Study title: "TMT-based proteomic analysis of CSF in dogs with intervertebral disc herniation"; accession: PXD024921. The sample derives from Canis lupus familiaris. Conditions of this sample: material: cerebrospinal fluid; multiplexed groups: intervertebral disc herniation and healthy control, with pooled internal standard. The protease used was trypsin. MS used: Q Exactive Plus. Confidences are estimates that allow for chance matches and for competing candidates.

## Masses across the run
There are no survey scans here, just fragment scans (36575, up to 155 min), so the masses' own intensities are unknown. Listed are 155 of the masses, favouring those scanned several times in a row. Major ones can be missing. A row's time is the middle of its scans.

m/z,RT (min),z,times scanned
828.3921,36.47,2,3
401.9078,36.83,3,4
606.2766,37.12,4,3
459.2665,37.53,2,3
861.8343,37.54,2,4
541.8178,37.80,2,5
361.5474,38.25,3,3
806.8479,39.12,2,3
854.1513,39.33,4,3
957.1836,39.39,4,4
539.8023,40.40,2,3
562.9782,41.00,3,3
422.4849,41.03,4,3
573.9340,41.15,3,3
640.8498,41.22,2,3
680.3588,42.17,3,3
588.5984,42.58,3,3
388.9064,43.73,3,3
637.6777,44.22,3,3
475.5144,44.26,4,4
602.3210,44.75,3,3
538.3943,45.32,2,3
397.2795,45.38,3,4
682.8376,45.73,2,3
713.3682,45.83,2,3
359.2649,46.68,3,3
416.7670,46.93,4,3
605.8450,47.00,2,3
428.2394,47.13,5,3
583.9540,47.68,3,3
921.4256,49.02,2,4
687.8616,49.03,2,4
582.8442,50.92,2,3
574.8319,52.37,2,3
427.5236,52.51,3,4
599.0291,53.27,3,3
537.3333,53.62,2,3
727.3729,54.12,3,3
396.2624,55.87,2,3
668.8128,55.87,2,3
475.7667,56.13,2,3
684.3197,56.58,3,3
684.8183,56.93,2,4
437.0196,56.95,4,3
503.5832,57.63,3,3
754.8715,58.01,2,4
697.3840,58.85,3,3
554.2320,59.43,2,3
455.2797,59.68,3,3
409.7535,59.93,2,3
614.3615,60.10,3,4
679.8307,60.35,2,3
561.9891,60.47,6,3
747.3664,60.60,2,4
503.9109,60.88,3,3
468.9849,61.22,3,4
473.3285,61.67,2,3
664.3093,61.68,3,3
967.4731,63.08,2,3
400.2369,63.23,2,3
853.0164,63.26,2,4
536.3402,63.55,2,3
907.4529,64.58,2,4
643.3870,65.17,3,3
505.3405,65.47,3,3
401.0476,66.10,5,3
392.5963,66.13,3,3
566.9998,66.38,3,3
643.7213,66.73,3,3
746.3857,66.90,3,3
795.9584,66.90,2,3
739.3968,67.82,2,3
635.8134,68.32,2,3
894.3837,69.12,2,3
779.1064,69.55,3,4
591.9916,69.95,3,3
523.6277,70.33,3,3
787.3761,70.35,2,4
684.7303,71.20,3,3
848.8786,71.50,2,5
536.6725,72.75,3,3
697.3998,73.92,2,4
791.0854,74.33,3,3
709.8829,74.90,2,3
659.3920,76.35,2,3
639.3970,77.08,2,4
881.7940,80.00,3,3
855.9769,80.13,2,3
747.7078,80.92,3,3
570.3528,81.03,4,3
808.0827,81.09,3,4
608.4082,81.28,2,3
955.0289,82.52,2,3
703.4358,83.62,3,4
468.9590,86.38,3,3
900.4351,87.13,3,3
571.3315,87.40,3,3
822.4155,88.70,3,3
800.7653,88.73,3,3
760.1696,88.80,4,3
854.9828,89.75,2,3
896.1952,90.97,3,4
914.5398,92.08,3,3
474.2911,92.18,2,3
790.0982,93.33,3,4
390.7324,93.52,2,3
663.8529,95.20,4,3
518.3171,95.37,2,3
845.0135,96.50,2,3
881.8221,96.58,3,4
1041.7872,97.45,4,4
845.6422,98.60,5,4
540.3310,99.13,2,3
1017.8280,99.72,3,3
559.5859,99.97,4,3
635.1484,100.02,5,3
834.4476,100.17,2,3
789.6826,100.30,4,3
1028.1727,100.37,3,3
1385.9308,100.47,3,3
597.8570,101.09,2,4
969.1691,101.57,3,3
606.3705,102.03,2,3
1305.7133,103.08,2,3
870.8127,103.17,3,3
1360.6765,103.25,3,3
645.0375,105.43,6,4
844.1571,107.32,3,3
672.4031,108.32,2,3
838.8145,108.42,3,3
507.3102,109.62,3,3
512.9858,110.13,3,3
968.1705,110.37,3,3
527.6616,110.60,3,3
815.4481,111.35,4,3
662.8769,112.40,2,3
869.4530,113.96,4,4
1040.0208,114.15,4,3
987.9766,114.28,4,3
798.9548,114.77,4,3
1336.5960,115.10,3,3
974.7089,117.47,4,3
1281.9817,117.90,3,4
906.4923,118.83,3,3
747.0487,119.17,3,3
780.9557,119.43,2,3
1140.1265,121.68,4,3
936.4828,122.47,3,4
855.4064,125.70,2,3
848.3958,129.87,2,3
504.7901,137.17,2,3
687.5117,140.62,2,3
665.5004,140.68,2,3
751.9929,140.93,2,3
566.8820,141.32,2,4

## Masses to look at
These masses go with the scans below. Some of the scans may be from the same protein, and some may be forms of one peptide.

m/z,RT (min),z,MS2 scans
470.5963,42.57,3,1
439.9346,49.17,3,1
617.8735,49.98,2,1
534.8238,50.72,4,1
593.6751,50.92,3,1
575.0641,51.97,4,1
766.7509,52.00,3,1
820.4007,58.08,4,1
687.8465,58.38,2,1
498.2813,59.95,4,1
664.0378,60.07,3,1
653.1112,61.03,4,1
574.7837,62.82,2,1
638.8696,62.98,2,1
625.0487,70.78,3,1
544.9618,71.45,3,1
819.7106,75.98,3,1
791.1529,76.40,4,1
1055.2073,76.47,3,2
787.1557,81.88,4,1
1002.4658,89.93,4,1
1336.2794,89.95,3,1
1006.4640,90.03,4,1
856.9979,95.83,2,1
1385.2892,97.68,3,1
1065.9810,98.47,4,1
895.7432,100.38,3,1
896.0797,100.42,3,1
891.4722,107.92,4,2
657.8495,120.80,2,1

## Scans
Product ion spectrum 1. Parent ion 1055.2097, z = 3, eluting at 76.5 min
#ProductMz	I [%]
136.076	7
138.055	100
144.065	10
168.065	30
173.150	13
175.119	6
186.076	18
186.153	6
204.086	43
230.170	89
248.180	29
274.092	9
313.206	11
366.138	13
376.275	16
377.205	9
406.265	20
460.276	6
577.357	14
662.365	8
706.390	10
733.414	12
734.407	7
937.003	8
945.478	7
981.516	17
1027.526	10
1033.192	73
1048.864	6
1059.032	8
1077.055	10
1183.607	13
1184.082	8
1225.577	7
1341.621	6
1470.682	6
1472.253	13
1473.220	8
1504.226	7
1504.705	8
First choice: (+229.16)-M(+15.99)FTTAPDLVNK(+229.16)EDEDFQESNK(+229.16) selected as M+2
Confidence: probable, 85%
Runners-up: anything else - outside chance, 15%
Ions assigned: {"whole tag": 230.17, "y1": 376.28, "b1": 377.21, "b2-CH4SO": 460.28, "y3": 577.36, "b4-CH4SO": 662.37, "y4": 706.39, "b7-CH4SO": 945.48, "y6": 981.52, "precursor-CH4SO 3+": 1033.19, "precursor-NH3 3+": 1048.86, "y14 2+": 1077.06, "y8": 1225.58}

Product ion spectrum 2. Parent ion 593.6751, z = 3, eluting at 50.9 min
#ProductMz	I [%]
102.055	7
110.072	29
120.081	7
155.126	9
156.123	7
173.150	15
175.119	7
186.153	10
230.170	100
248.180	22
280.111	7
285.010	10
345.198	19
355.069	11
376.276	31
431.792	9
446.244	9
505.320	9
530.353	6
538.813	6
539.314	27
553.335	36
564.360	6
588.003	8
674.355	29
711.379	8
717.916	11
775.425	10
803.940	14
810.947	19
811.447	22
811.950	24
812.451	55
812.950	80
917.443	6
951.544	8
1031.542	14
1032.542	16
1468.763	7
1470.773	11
First choice: (+229.16)-DTLDNEK(+229.16)EK(+229.16)
Confidence: secure, 99%
Runners-up: none
Ions assigned: {"imm(E)": 102.06, "whole tag": 230.17, "b1": 345.20, "y1": 376.28, "y3 2+": 431.79, "b2": 446.24, "y2": 505.32, "y5 2+": 553.34, "precursor-NH3 3+": 588.00, "b4": 674.36, "y8 2+": 717.92, "b6": 917.44}

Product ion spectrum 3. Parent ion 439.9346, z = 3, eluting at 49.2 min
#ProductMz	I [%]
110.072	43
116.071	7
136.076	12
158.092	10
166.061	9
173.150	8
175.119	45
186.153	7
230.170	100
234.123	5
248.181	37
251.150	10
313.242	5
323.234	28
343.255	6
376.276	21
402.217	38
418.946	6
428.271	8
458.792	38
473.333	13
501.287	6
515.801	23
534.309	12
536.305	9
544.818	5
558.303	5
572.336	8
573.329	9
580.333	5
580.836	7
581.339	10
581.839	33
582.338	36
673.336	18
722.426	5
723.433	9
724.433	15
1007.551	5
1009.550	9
First choice: (+229.16)-GDVGDK(+229.16)IR
Confidence: secure, 99%
Runners-up: none
Ions assigned: {"y1-NH3": 158.09, "y1": 175.12, "whole tag": 230.17, "y3 2+": 323.23, "b2": 402.22, "y6 2+": 458.79, "b3": 501.29, "b6 2+": 515.80, "b4": 558.30, "b7 2+": 572.34, "b5": 673.34}

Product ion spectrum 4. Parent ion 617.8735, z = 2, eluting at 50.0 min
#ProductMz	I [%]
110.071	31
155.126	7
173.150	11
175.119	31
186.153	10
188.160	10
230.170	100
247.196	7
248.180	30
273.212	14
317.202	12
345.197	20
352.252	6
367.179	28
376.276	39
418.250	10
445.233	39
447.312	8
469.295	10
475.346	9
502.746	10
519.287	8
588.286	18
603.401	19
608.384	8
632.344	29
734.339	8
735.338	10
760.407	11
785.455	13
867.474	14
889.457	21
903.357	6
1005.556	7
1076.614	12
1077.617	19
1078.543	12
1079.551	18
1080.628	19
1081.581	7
First choice: (+229.16)-STVDQVK(+229.16)
Confidence: secure, 98%
Runners-up: none
Ions assigned: {"whole tag": 230.17, "b1": 317.20, "y1": 376.28, "b2": 418.25, "y2": 475.35, "y3": 603.40, "b4": 632.34, "b5": 760.41}

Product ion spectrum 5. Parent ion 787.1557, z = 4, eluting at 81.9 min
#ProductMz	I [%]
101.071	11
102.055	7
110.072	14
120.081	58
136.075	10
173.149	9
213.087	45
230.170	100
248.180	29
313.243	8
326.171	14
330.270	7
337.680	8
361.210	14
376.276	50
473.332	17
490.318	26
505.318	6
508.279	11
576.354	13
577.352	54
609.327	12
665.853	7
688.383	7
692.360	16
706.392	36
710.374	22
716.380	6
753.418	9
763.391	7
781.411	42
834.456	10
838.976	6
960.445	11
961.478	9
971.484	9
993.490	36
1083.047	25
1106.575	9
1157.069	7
First choice: (+229.16)-MFTTAPDLVNK(+229.16)EDEDFQESNK(+229.16)
Confidence: secure, 99%
Runners-up: none
Ions assigned: {"imm(Q)": 101.07, "imm(E)": 102.06, "imm(F)": 120.08, "PD internal": 213.09, "whole tag": 230.17, "PDL internal": 326.17, "b1": 361.21, "y1": 376.28, "y2": 490.32, "b2": 508.28, "y3": 577.35, "b3": 609.33, "y4-H2O": 688.38, "b4-H2O": 692.36, "y4": 706.39, "b4": 710.37, "NK(+229.16)ED internal": 716.38, "a5": 753.42, "b5": 781.41, "y5": 834.46, "b11 2+": 838.98, "b7": 993.49, "b15 2+": 1083.05, "b8": 1106.58}

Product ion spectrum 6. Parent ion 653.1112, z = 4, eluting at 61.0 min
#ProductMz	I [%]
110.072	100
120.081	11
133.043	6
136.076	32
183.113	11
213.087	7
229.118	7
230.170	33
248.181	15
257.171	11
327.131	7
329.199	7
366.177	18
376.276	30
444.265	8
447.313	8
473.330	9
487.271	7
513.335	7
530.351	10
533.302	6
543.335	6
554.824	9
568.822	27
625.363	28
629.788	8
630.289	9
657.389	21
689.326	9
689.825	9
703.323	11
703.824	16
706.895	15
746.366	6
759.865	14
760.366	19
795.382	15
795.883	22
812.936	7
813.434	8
First choice: (+229.16)-K(+229.16)EYEGAIYPDNTIGSHK(+229.16)
Confidence: secure, 99%
Runners-up: none
Ions assigned: {"imm(H)": 110.07, "imm(Y)": 136.08, "PD internal": 213.09, "whole tag": 230.17, "y2 2+": 257.17, "PDN internal": 327.13, "y4 2+": 329.20, "y1": 376.28, "y2": 513.34, "b5 2+": 533.30, "b6 2+": 568.82, "b7 2+": 625.36, "y4": 657.39, "b8 2+": 706.90, "b10 2+": 812.94, "b10 2+ M+1": 813.43}

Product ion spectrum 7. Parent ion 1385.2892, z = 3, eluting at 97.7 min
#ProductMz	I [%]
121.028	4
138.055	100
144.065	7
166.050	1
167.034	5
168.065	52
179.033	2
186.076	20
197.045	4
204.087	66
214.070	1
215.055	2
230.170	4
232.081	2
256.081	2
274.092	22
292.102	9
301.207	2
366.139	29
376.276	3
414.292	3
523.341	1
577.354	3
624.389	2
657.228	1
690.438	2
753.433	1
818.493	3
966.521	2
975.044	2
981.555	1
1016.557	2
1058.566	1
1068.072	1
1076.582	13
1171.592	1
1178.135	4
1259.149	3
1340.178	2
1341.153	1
First choice: (+229.16)-ALYLQYTN(+2204.77)ETFK(+229.16)
Confidence: probable, 90%
Runners-up: none
Ions assigned: {"HexNAc fragment oxonium": 138.06, "HexNAc fragment oxonium": 144.07, "HexNAc-2H2O oxonium": 168.07, "HexNAc-H2O oxonium": 186.08, "HexNAc oxonium": 204.09, "whole tag": 230.17, "NeuAc-H2O oxonium": 274.09, "NeuAc oxonium": 292.10, "b1": 301.21, "HexHexNAc oxonium": 366.14, "y1": 376.28, "b2": 414.29, "y2": 523.34, "b3": 577.35, "y3": 624.39, "HexHexNAcNeuAc oxonium": 657.23, "b4": 690.44, "y4": 753.43, "b5": 818.49, "Y0 2+": 975.04, "b6": 981.56, "Y1 2+": 1076.58, "Y2 2+": 1178.14, "Y3 2+": 1259.15, "Y4 2+": 1340.18}

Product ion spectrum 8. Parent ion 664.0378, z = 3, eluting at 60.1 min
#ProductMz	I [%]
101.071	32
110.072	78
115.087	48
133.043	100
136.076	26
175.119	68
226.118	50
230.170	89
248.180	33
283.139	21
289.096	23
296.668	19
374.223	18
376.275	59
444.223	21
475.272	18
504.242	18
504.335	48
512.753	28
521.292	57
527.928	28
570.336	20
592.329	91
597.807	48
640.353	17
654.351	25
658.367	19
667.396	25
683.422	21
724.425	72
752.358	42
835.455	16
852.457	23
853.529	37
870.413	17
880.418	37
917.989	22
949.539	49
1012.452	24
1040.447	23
First choice: (+229.16)-ENREEHLGILGPQLR
Confidence: secure, 99%
Runners-up: none
Ions assigned: {"imm(Q)": 101.07, "imm(H)": 110.07, "y1": 175.12, "whole tag": 230.17, "GPQ internal": 283.14, "b5 2+": 444.22, "b6-NH3 2+": 504.24, "b6 2+": 512.75, "y5": 570.34, "b8 2+": 597.81, "b9 2+": 654.35, "precursor-NH3 3+": 658.37, "y6": 683.42, "y8": 853.53, "b5-NH3": 870.41}

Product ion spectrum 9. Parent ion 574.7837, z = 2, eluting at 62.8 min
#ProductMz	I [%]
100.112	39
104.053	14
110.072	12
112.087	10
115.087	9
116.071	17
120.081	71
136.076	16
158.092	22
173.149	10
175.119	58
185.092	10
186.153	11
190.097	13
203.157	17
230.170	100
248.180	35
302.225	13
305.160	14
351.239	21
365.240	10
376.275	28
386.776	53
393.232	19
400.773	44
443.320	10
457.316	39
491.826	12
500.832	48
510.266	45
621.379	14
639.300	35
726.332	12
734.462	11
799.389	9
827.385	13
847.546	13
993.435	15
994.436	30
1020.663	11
First choice: (+229.16)-YMDSTFR
Confidence: secure, 99%
Runners-up: none
Ions assigned: {"imm(M)": 104.05, "imm(R-NH3)": 112.09, "imm(F)": 120.08, "imm(Y)": 136.08, "y1-NH3": 158.09, "y1": 175.12, "whole tag": 230.17, "y2-NH3": 305.16, "a1": 365.24, "b1": 393.23, "y4": 510.27, "b3": 639.30, "b4": 726.33, "a5": 799.39, "b5": 827.39}

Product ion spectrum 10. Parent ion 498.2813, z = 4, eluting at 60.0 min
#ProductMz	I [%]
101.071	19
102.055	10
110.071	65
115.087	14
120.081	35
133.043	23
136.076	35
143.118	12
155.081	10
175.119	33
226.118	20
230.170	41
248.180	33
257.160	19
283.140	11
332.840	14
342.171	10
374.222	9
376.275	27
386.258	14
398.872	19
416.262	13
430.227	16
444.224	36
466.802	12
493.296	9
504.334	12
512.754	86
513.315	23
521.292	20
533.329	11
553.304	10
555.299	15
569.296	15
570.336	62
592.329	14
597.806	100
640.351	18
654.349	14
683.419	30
The same neutral mass as scan 8, in a different charge state and at about the same time. Recurring here: that scan's b5 2+, b6 2+, b8 2+, b9 2+, y1, y5 and y6.
First choice: (+229.16)-ENREEHLGILGPQLR
Confidence: secure, 99%
Runners-up: none
Ions assigned: {"imm(Q)": 101.07, "imm(E)": 102.06, "imm(H)": 110.07, "GP internal": 155.08, "y1": 175.12, "PQ internal": 226.12, "whole tag": 230.17, "y4 2+": 257.16, "GPQ internal": 283.14, "b6 3+": 342.17, "b8 3+": 398.87, "y3": 416.26, "b5 2+": 444.22, "b6 2+": 512.75, "y4": 513.32, "y5-NH3": 553.30, "b7 2+": 569.30, "y5": 570.34, "b8 2+": 597.81, "b9 2+": 654.35, "y6": 683.42}

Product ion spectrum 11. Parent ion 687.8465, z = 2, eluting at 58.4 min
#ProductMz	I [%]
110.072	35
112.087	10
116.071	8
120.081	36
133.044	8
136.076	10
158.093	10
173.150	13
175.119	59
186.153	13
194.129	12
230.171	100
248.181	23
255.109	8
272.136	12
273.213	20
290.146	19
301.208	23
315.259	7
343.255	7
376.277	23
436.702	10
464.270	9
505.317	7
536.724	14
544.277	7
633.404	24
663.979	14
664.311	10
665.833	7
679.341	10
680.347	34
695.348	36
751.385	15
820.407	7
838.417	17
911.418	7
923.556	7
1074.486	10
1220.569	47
First choice: (+229.16)-AYTDASFTNR
Confidence: secure, 99%
Runners-up: none
Ions assigned: {"imm(R-NH3)": 112.09, "imm(F)": 120.08, "imm(Y)": 136.08, "y1-NH3": 158.09, "y1": 175.12, "whole tag": 230.17, "y2-NH3": 272.14, "a1": 273.21, "b1": 301.21, "b2": 464.27, "precursor-NH3 2+": 679.34, "b4": 680.35, "y6": 695.35, "b5": 751.39, "b6-H2O": 820.41, "b6": 838.42, "y8": 911.42, "y9": 1074.49}

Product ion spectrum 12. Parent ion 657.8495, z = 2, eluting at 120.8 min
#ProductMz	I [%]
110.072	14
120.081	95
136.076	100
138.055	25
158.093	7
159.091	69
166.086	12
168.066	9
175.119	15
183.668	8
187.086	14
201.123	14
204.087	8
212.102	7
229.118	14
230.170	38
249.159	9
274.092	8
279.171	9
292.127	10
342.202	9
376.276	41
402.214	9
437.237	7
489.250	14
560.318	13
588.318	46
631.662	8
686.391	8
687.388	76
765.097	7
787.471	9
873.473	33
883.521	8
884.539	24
First choice: (+229.16)-GDSVVWYLF
Confidence: secure, 99%
Runners-up: none
Ions assigned: {"imm(F)": 120.08, "imm(Y)": 136.08, "imm(W)": 159.09, "y1": 166.09, "whole tag": 230.17, "y2": 279.17, "b2": 402.21, "b3": 489.25, "b4": 588.32, "b5": 687.39, "b6": 873.47}

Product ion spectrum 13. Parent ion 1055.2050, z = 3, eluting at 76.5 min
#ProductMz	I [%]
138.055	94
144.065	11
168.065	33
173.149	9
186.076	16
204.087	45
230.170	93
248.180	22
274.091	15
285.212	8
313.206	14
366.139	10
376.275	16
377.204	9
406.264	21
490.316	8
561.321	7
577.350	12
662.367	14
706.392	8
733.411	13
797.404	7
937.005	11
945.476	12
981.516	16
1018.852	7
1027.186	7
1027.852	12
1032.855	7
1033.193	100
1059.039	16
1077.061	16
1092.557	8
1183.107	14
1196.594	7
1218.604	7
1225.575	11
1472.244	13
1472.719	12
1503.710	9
First choice: (+229.16)-M(+15.99)FTTAPDLVNK(+229.16)EDEDFQESNK(+229.16) selected as M+2
Confidence: secure, 99%
Runners-up: none
Ions assigned: {"whole tag": 230.17, "y1": 376.28, "b1": 377.20, "y2": 490.32, "b3-CH4SO": 561.32, "y3": 577.35, "b4-CH4SO": 662.37, "y4": 706.39, "b5-CH4SO": 733.41, "b5": 797.40, "y6": 981.52, "precursor-CH4SO 3+": 1033.19, "y14 2+": 1077.06, "y16 2+": 1183.11, "y17 2+": 1218.60, "y8": 1225.58}

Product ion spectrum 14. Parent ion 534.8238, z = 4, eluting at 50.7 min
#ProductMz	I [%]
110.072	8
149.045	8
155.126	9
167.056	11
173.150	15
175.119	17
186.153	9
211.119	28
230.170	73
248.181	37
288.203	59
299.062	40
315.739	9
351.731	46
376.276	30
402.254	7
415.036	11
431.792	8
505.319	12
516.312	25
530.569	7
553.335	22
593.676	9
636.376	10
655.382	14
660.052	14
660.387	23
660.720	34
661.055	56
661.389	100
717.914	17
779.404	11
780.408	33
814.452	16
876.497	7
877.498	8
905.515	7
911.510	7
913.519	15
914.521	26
Compared with scan 2, the neutral mass is about 357.26 Da heavier. Recurring here: that scan's y1, y2, y3 2+, y5 2+ and y8 2+.
First choice: (+229.16)-K(+229.16)DTLDNEK(+229.16)EK(+229.16)
Confidence: secure, 99%
Runners-up: none
Ions assigned: {"whole tag": 230.17, "b2 2+": 351.73, "y1": 376.28, "b3 2+": 402.25, "y3 2+": 431.79, "y2": 505.32, "b5 2+": 516.31, "precursor-NH3 4+": 530.57, "y5 2+": 553.34, "y8 2+": 717.91}

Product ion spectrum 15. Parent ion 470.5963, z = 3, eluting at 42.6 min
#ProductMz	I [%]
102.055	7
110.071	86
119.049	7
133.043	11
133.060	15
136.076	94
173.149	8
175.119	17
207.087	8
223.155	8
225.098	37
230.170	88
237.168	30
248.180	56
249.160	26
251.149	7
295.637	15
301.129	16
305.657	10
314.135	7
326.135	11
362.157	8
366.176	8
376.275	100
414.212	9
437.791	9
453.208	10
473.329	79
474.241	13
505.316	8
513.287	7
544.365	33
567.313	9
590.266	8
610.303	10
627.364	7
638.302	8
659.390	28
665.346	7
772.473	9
First choice: IYHSHIDAPK(+229.16)
Confidence: secure, 99%
Runners-up: none
Ions assigned: {"imm(H)": 110.07, "imm(Y)": 136.08, "HS-H2O internal": 207.09, "HI-CO internal": 223.16, "HS internal": 225.10, "whole tag": 230.17, "y2 2+": 237.17, "a2": 249.16, "HI internal": 251.15, "YH internal": 301.13, "HSH internal": 362.16, "HID internal": 366.18, "y1": 376.28, "b3": 414.21, "SHID internal": 453.21, "y2": 473.33, "y3": 544.37, "y8 2+": 567.31, "a5": 610.30, "b5": 638.30, "y4": 659.39, "y5": 772.47}

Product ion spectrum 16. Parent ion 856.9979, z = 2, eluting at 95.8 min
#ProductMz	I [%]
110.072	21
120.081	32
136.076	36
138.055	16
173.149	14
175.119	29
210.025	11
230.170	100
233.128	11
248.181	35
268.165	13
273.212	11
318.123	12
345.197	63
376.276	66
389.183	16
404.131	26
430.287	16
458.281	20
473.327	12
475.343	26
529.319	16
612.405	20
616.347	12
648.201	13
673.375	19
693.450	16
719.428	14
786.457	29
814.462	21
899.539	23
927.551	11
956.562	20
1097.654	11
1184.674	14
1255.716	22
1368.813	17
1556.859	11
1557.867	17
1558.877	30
First choice: (+229.16)-DIASGLIGPLIVC(+57.02)R
Confidence: secure, 99%
Runners-up: none
Ions assigned: {"y1": 175.12, "whole tag": 230.17, "IGP internal": 268.17, "y2-NH3": 318.12, "b1": 345.20, "a2": 430.29, "b2": 458.28, "b3": 529.32, "b4": 616.35, "b5": 673.38, "b6": 786.46, "y7": 814.46, "b7": 899.54, "y8": 927.55, "b8": 956.56, "y10": 1097.65, "y11": 1184.67, "y12": 1255.72, "y13": 1368.81}

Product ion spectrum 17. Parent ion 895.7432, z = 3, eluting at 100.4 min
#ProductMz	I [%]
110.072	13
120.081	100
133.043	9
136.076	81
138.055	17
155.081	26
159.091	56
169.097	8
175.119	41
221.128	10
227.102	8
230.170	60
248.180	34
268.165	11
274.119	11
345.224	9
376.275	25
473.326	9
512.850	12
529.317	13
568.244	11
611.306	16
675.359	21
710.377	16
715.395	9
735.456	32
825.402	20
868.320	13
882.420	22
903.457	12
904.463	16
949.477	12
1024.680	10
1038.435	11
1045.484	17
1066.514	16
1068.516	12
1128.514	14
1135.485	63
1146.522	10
First choice: (+229.16)-MYSVN(+0.98)GYTFGSLPGLSMC(+57.02)AEDR
Confidence: probable, 90%
Runners-up: none
Ions assigned: {"imm(F)": 120.08, "imm(C(cam))": 133.04, "imm(Y)": 136.08, "PG internal": 155.08, "y1": 175.12, "whole tag": 230.17, "LPG internal": 268.17, "y10 2+": 568.24, "b3": 611.31, "b4": 710.38, "b5": 825.40, "y7": 868.32, "b6": 882.42, "y9": 1038.44, "b7": 1045.48, "b8-H2O": 1128.51, "y10": 1135.49, "b8": 1146.52}

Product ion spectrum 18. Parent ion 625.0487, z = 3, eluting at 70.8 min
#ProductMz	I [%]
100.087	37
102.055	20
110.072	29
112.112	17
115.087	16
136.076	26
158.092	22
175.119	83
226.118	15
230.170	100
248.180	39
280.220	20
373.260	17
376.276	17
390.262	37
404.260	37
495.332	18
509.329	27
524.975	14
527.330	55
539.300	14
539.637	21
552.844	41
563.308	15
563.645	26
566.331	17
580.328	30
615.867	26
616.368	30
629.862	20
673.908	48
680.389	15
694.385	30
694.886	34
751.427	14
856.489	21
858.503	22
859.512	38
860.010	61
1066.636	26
First choice: (+229.16)-GK(+229.16)YPLSIEPVGVR
Confidence: probable, 90%
Runners-up: none
Ions assigned: {"imm(E)": 102.06, "imm(Y)": 136.08, "y1-NH3": 158.09, "y1": 175.12, "whole tag": 230.17, "b3 2+": 404.26, "b5 2+": 509.33, "y5": 527.33, "b6 2+": 552.84, "b8 2+": 673.91, "y8": 856.49}

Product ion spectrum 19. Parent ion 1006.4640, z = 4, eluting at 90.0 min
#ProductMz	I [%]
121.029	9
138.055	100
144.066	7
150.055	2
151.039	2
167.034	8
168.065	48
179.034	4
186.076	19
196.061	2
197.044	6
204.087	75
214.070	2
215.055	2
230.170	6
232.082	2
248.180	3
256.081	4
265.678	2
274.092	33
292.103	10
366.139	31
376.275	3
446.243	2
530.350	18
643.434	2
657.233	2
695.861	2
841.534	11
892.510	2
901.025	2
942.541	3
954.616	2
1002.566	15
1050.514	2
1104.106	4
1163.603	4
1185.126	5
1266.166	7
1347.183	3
First choice: (+229.16)-TDNSTVIPTLPGK(+229.16) plus an N-glycan near 2222 Da; its composition is open
Confidence: probable, 90%
Runners-up: none
Ions assigned: {"HexNAc fragment oxonium": 138.06, "HexNAc fragment oxonium": 144.07, "HexNAc-2H2O oxonium": 168.07, "HexNAc-H2O oxonium": 186.08, "HexNAc oxonium": 204.09, "whole tag": 230.17, "y3 2+": 265.68, "NeuAc-H2O oxonium": 274.09, "NeuAc oxonium": 292.10, "HexHexNAc oxonium": 366.14, "y1": 376.28, "b2": 446.24, "y3": 530.35, "y4": 643.43, "HexHexNAcNeuAc oxonium": 657.23, "y6": 841.53, "Y0 2+": 901.03, "y7": 954.62, "Y1 2+": 1002.57, "Y2 2+": 1104.11, "Y3 2+": 1185.13, "Y4 2+": 1266.17, "Y5 2+": 1347.18}

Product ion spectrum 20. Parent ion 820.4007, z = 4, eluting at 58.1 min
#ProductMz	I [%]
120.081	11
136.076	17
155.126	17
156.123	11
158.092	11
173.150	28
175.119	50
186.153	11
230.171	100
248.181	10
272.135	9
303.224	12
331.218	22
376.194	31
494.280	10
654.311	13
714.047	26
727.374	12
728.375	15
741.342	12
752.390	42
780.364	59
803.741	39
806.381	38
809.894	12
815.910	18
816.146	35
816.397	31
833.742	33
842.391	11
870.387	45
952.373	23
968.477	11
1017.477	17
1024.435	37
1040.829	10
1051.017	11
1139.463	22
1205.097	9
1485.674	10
First choice: (+229.16)-TYC(+57.02)SEPEK(+229.16)VDK(+229.16)DDEDFQESNR
Confidence: secure, 99%
Runners-up: none
Ions assigned: {"imm(F)": 120.08, "imm(Y)": 136.08, "y1-NH3": 158.09, "y1": 175.12, "whole tag": 230.17, "y2-NH3": 272.14, "a1": 303.22, "b1": 331.22, "y3": 376.19, "b2": 494.28, "b3": 654.31, "b12 3+": 714.05, "b8 2+": 727.37, "y14 3+": 728.38, "b4": 741.34, "b13 3+": 752.39, "y6": 780.36, "y16 3+": 803.74, "y11 2+": 806.38, "precursor-H2O 4+": 815.91, "precursor-NH3 4+": 816.15, "precursor-NH3 4+ M+1": 816.40, "b15 3+": 833.74, "a5": 842.39, "b5": 870.39, "b18 3+": 968.48, "y8": 1024.44, "y9": 1139.46, "y16 2+": 1205.10}

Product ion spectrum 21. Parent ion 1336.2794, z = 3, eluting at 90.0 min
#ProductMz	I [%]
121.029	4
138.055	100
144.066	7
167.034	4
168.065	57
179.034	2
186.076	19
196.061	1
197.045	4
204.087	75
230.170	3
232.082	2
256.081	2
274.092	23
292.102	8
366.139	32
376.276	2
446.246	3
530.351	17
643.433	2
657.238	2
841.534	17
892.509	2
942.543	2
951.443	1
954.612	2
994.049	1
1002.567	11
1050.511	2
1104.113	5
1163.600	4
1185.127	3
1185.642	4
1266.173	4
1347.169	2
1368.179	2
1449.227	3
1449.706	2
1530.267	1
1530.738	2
First choice: (+229.16)-TDN(+2204.77)STVIPTLPGK(+229.16) selected as M+1
Confidence: probable, 90%
Runners-up: none
Ions assigned: {"HexNAc fragment oxonium": 138.06, "HexNAc fragment oxonium": 144.07, "HexNAc-2H2O oxonium": 168.07, "HexNAc-H2O oxonium": 186.08, "HexNAc oxonium": 204.09, "whole tag": 230.17, "NeuAc-H2O oxonium": 274.09, "NeuAc oxonium": 292.10, "HexHexNAc oxonium": 366.14, "y1": 376.28, "b2": 446.25, "y3": 530.35, "y4": 643.43, "HexHexNAcNeuAc oxonium": 657.24, "y6": 841.53, "y7": 954.61, "Y1 2+": 1002.57, "Y2 2+": 1104.11, "Y3 2+": 1185.13}

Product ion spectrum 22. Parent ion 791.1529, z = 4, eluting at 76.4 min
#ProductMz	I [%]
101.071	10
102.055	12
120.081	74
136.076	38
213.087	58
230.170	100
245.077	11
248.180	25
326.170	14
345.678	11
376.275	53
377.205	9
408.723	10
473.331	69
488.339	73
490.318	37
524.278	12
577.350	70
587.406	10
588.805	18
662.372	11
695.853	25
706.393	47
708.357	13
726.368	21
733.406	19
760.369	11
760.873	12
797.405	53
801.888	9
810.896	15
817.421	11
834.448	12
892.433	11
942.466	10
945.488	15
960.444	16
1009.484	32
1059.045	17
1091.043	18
Relative to scan 5, this peptide measures about 15.99 Da heavier. The peaks in common include that scan's y1, y2, y3, y4 and y5. Shifted by that mass: scan 5's b1 to 377.21, b2 to 524.28, b4 to 726.37, b5 to 797.41, b7 to 1009.48.
First choice: (+229.16)-M(+15.99)FTTAPDLVNK(+229.16)EDEDFQESNK(+229.16)
Confidence: secure, 99%
Runners-up: none
Ions assigned: {"imm(Q)": 101.07, "imm(E)": 102.06, "imm(F)": 120.08, "PD internal": 213.09, "whole tag": 230.17, "ED internal": 245.08, "PDL internal": 326.17, "y1": 376.28, "b1": 377.21, "y5-H2O 2+": 408.72, "y2": 490.32, "b2": 524.28, "y3": 577.35, "b4-CH4SO": 662.37, "y4": 706.39, "b4-H2O": 708.36, "b4": 726.37, "b5-CH4SO": 733.41, "b5": 797.41, "y5-NH3": 817.42, "y5": 834.45, "b7-CH4SO": 945.49, "b7": 1009.48, "b15 2+": 1091.04}

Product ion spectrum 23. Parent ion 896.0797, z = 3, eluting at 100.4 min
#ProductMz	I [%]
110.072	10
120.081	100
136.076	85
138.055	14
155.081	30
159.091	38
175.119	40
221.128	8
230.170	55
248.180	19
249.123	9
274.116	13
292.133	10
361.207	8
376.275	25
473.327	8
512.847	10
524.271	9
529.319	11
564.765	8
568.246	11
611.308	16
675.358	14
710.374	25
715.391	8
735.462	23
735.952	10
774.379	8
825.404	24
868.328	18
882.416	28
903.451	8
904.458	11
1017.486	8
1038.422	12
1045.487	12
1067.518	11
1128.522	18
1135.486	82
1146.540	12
First choice: (+229.16)-MYSVN(+0.98)GYTFGSLPGLSMC(+57.02)AEDR selected as M+1
Confidence: probable, 85%
Runners-up: anything else - outside chance, 15%
Ions assigned: {"imm(F)": 120.08, "imm(Y)": 136.08, "PG internal": 155.08, "y1": 175.12, "TF-CO internal": 221.13, "whole tag": 230.17, "TF internal": 249.12, "b1": 361.21, "b2": 524.27, "y10 2+": 568.25, "b3": 611.31, "b4": 710.37, "b5": 825.40, "y7": 868.33, "b6": 882.42, "a7": 1017.49, "y9": 1038.42, "b7": 1045.49, "b8-H2O": 1128.52, "y10": 1135.49, "b8": 1146.54}

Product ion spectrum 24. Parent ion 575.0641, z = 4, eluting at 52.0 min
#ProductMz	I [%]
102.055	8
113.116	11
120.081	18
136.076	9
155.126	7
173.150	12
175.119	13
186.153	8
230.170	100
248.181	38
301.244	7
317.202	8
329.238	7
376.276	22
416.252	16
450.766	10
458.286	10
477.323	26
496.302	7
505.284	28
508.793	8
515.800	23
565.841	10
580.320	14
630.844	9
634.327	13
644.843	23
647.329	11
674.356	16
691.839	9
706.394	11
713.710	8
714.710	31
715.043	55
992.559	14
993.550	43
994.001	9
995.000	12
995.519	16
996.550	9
First choice: (+229.16)-VNK(+229.16)DDEEFRESNK(+229.16)
Confidence: secure, 99%
Runners-up: none
Ions assigned: {"imm(E)": 102.06, "imm(F)": 120.08, "whole tag": 230.17, "a1": 301.24, "b1": 329.24, "y1": 376.28, "b4 2+": 458.29, "y6 2+": 505.28, "b5 2+": 515.80, "b6 2+": 580.32, "y8 2+": 634.33, "b7 2+": 644.84, "y9 2+": 691.84, "y4": 706.39}

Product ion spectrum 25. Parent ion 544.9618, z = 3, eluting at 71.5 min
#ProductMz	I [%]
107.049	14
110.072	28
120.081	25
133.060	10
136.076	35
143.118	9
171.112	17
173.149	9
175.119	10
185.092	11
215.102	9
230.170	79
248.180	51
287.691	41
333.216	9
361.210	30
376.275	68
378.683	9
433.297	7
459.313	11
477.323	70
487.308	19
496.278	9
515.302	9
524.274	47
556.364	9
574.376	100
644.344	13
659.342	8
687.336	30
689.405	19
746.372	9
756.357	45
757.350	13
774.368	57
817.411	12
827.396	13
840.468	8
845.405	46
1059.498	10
First choice: (+229.16)-MYYSAVDPTK(+229.16)
Confidence: secure, 99%
Runners-up: none
Ions assigned: {"imm(Y)": 136.08, "AV-CO internal": 143.12, "AV internal": 171.11, "VD internal": 215.10, "whole tag": 230.17, "y3 2+": 287.69, "a1": 333.22, "b1": 361.21, "y1": 376.28, "y2-H2O": 459.31, "y2": 477.32, "a2": 496.28, "b2": 524.27, "y3-H2O": 556.36, "y3": 574.38, "a3": 659.34, "b3": 687.34, "y4": 689.41, "a4": 746.37, "b4-H2O": 756.36, "b4": 774.37, "a5": 817.41, "b5-H2O": 827.40, "b5": 845.41, "b7": 1059.50}

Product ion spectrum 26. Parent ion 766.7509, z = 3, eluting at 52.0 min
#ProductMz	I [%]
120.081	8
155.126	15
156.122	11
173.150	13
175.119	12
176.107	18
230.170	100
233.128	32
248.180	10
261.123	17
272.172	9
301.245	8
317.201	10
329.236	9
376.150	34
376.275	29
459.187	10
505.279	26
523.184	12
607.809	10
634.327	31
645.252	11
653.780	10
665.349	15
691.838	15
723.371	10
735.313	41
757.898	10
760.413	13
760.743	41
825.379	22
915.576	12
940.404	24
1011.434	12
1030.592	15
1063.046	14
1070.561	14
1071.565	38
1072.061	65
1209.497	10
First choice: (+229.16)-VNK(+229.16)DDEEFRESNK(+229.16) selected as M+1
Confidence: favoured, 75%
Runners-up: anything else - outside chance, 25%
Ions assigned: {"imm(F)": 120.08, "whole tag": 230.17, "a1": 301.25, "b1": 329.24, "y1": 376.28, "y6 2+": 505.28, "y8 2+": 634.33, "y9 2+": 691.84, "precursor-H2O 3+": 760.41, "precursor-NH3 3+": 760.74, "b4": 915.58, "b5": 1030.59}

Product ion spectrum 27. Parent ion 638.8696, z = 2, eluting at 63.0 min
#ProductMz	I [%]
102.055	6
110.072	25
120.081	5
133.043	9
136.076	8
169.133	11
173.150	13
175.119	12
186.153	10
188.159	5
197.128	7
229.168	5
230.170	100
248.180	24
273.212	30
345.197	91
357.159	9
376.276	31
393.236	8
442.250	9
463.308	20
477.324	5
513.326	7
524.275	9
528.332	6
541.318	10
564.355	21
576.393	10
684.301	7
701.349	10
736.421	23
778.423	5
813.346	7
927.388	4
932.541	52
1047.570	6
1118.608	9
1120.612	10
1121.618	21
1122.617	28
First choice: (+229.16)-DPVC(+57.02)LSK(+229.16)
Confidence: secure, 99%
Runners-up: none
Ions assigned: {"imm(C(cam))": 133.04, "whole tag": 230.17, "b1": 345.20, "PVC(+57.02) internal": 357.16, "y1": 376.28, "b2": 442.25, "y2": 463.31, "a3": 513.33, "b3": 541.32, "y3": 576.39, "b4": 701.35, "y4": 736.42, "y6": 932.54}

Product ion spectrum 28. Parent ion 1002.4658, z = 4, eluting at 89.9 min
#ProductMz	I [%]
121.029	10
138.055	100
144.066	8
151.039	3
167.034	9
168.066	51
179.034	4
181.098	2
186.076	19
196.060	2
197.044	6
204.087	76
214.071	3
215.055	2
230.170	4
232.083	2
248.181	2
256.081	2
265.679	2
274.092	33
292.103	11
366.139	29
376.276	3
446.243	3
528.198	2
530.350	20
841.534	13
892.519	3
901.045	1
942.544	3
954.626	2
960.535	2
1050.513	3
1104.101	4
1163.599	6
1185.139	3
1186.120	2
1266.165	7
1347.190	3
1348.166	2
First choice: (+229.16)-TDN(+2204.77)STVIPTLPGK(+229.16) selected as M+1
Confidence: probable, 90%
Runners-up: none
Ions assigned: {"HexNAc fragment oxonium": 138.06, "HexNAc fragment oxonium": 144.07, "HexNAc-2H2O oxonium": 168.07, "HexNAc-H2O oxonium": 186.08, "HexNAc oxonium": 204.09, "whole tag": 230.17, "y3 2+": 265.68, "NeuAc-H2O oxonium": 274.09, "NeuAc oxonium": 292.10, "HexHexNAc oxonium": 366.14, "y1": 376.28, "b2": 446.24, "Hex2HexNAc oxonium": 528.20, "y3": 530.35, "y6": 841.53, "y7": 954.63, "Y2 2+": 1104.10, "Y3 2+": 1185.14, "Y4 2+": 1266.17, "Y5 2+": 1347.19}

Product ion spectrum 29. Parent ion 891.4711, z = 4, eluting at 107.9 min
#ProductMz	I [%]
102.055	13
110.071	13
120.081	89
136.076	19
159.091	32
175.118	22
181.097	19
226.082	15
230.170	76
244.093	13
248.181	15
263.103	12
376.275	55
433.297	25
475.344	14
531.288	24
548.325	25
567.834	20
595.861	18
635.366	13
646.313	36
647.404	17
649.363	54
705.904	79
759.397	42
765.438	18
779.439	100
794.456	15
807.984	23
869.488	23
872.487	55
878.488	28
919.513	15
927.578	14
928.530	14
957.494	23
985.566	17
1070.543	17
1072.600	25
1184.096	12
First choice: (+229.16)-GVDK(+229.16)EFYLFPTVFDENESLLLDENIR selected as M+2
Confidence: probable, 85%
Runners-up: anything else - outside chance, 15%
Ions assigned: {"imm(E)": 102.06, "imm(F)": 120.08, "imm(Y)": 136.08, "y1": 175.12, "EN-H2O internal": 226.08, "whole tag": 230.17, "EN internal": 244.09, "FD internal": 263.10, "y4": 531.29, "b6 2+": 567.83, "y5": 646.31, "b7 2+": 649.36, "b8 2+": 705.90, "y6": 759.40, "b9 2+": 779.44, "b11-H2O 2+": 869.49, "y7": 872.49, "b11 2+": 878.49, "b12-NH3 2+": 919.51, "y8": 985.57, "y9": 1072.60}

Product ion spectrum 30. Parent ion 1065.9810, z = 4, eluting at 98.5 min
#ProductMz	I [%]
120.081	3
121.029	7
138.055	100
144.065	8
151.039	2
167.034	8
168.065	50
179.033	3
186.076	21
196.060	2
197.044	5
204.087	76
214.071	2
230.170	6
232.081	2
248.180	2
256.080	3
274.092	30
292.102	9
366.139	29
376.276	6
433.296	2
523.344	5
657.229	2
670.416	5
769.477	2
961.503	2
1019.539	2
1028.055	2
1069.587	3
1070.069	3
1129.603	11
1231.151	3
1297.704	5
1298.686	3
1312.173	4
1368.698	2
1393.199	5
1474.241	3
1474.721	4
First choice: (+229.16)-EN(+2204.77)LTAPGSASEVFFK(+229.16) selected as M+1
Confidence: probable, 90%
Runners-up: none
Ions assigned: {"imm(F)": 120.08, "HexNAc fragment oxonium": 138.06, "HexNAc fragment oxonium": 144.07, "HexNAc-2H2O oxonium": 168.07, "HexNAc-H2O oxonium": 186.08, "HexNAc oxonium": 204.09, "whole tag": 230.17, "NeuAc-H2O oxonium": 274.09, "NeuAc oxonium": 292.10, "HexHexNAc oxonium": 366.14, "y1": 376.28, "y2": 523.34, "HexHexNAcNeuAc oxonium": 657.23, "y3": 670.42, "y4": 769.48, "Y0 2+": 1028.06, "Y1 2+": 1129.60, "Y2 2+": 1231.15, "y10": 1297.70, "Y3 2+": 1312.17, "b12-NH3": 1368.70, "Y4 2+": 1393.20, "Y5 2+": 1474.24}

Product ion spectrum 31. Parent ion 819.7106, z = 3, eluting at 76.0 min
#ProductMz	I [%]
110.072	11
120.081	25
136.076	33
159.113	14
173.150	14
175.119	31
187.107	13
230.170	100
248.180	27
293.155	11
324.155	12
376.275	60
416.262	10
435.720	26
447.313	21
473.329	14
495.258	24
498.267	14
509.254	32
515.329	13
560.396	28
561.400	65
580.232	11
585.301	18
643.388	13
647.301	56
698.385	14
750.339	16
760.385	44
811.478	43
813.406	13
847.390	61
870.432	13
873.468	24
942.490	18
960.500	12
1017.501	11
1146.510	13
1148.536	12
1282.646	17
First choice: (+229.16)-MHSIN(+0.98)GFMYGNQPGLNMC(+57.02)R
Confidence: secure, 98%
Runners-up: none
Ions assigned: {"imm(H)": 110.07, "imm(F)": 120.08, "imm(Y)": 136.08, "y1": 175.12, "whole tag": 230.17, "b3 2+": 293.16, "b6 2+": 435.72, "b2": 498.27, "b7 2+": 509.25, "y4": 580.23, "b3": 585.30, "b9-H2O 2+": 647.30, "b4": 698.39, "y6": 750.34, "b5": 813.41, "y7": 847.39, "b6": 870.43, "b7": 1017.50, "y10": 1146.51, "b8": 1148.54}

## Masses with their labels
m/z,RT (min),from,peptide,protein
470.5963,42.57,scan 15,IYHSHIDAPK(+229.16),Ceruloplasmin (A0A8C0MN86)
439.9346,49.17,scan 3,(+229.16)-GDVGDK(+229.16)IR,Ceruloplasmin (A0A8C0MN86)
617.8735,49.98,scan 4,(+229.16)-STVDQVK(+229.16),Ceruloplasmin (A0A8C0MN86)
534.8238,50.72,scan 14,(+229.16)-K(+229.16)DTLDNEK(+229.16)EK(+229.16),Ceruloplasmin (A0A8C0MN86)
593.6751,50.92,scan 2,(+229.16)-DTLDNEK(+229.16)EK(+229.16),Ceruloplasmin (A0A8C0MN86)
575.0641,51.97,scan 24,(+229.16)-VNK(+229.16)DDEEFRESNK(+229.16),Ceruloplasmin (A0A8C0MN86)
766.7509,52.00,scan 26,(+229.16)-VNK(+229.16)DDEEFRESNK(+229.16) selected as M+1 (uncertain),"Ceruloplasmin (A0A8C0MN86), if the peptide is right"
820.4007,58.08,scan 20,(+229.16)-TYC(+57.02)SEPEK(+229.16)VDK(+229.16)DDEDFQESNR,Ceruloplasmin (A0A8C0MN86)
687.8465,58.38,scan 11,(+229.16)-AYTDASFTNR,a variant or close relative of Ceruloplasmin (A0A8C0MN86)
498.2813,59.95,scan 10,(+229.16)-ENREEHLGILGPQLR,Ceruloplasmin (A0A8C0MN86)
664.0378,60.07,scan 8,(+229.16)-ENREEHLGILGPQLR,Ceruloplasmin (A0A8C0MN86)
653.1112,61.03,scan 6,(+229.16)-K(+229.16)EYEGAIYPDNTIGSHK(+229.16),Ceruloplasmin (A0A8C0MN86)
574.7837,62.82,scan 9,(+229.16)-YMDSTFR,Ceruloplasmin (A0A8C0MN86)
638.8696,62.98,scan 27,(+229.16)-DPVC(+57.02)LSK(+229.16),Ceruloplasmin (A0A8C0MN86)
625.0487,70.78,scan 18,(+229.16)-GK(+229.16)YPLSIEPVGVR,Ceruloplasmin (A0A8C0MN86)
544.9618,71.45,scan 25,(+229.16)-MYYSAVDPTK(+229.16),Ceruloplasmin (A0A8C0MN86)
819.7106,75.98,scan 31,(+229.16)-MHSIN(+0.98)GFMYGNQPGLNMC(+57.02)R,Ceruloplasmin (A0A8C0MN86)
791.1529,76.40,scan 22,(+229.16)-M(+15.99)FTTAPDLVNK(+229.16)EDEDFQESNK(+229.16),Ceruloplasmin (A0A8C0MN86)
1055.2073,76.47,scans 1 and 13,(+229.16)-M(+15.99)FTTAPDLVNK(+229.16)EDEDFQESNK(+229.16) selected as M+2,Ceruloplasmin (A0A8C0MN86)
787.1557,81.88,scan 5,(+229.16)-MFTTAPDLVNK(+229.16)EDEDFQESNK(+229.16),Ceruloplasmin (A0A8C0MN86)
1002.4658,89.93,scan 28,(+229.16)-TDN(+2204.77)STVIPTLPGK(+229.16) selected as M+1,Ceruloplasmin (A0A8C0MN86)
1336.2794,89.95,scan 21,(+229.16)-TDN(+2204.77)STVIPTLPGK(+229.16) selected as M+1,Ceruloplasmin (A0A8C0MN86)
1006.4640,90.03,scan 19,(+229.16)-TDNSTVIPTLPGK(+229.16) plus an N-glycan near 2222 Da; its composition is open,Ceruloplasmin (A0A8C0MN86)
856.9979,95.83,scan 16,(+229.16)-DIASGLIGPLIVC(+57.02)R,Ceruloplasmin (A0A8C0MN86)
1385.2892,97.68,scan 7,(+229.16)-ALYLQYTN(+2204.77)ETFK(+229.16),Ceruloplasmin (A0A8C0MN86)
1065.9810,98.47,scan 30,(+229.16)-EN(+2204.77)LTAPGSASEVFFK(+229.16) selected as M+1,Ceruloplasmin (A0A8C0MN86)
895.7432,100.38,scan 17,(+229.16)-MYSVN(+0.98)GYTFGSLPGLSMC(+57.02)AEDR,Ceruloplasmin (A0A8C0MN86)
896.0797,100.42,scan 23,(+229.16)-MYSVN(+0.98)GYTFGSLPGLSMC(+57.02)AEDR selected as M+1,Ceruloplasmin (A0A8C0MN86)
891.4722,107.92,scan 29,(+229.16)-GVDK(+229.16)EFYLFPTVFDENESLLLDENIR selected as M+2,Ceruloplasmin (A0A8C0MN86)
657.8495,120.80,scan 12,(+229.16)-GDSVVWYLF,Ceruloplasmin (A0A8C0MN86)

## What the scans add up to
- Scans 1, 2, 3, 4, 5, 6, 7, 8, 9, 10, 11, 12, 13, 14, 15, 16, 17, 18, 19, 20, 21, 22, 23, 24, 25, 27, 28, 29, 30 and 31: 23 peptides of Ceruloplasmin (A0A8C0MN86) or of its close relatives. Scan 26 may belong here too.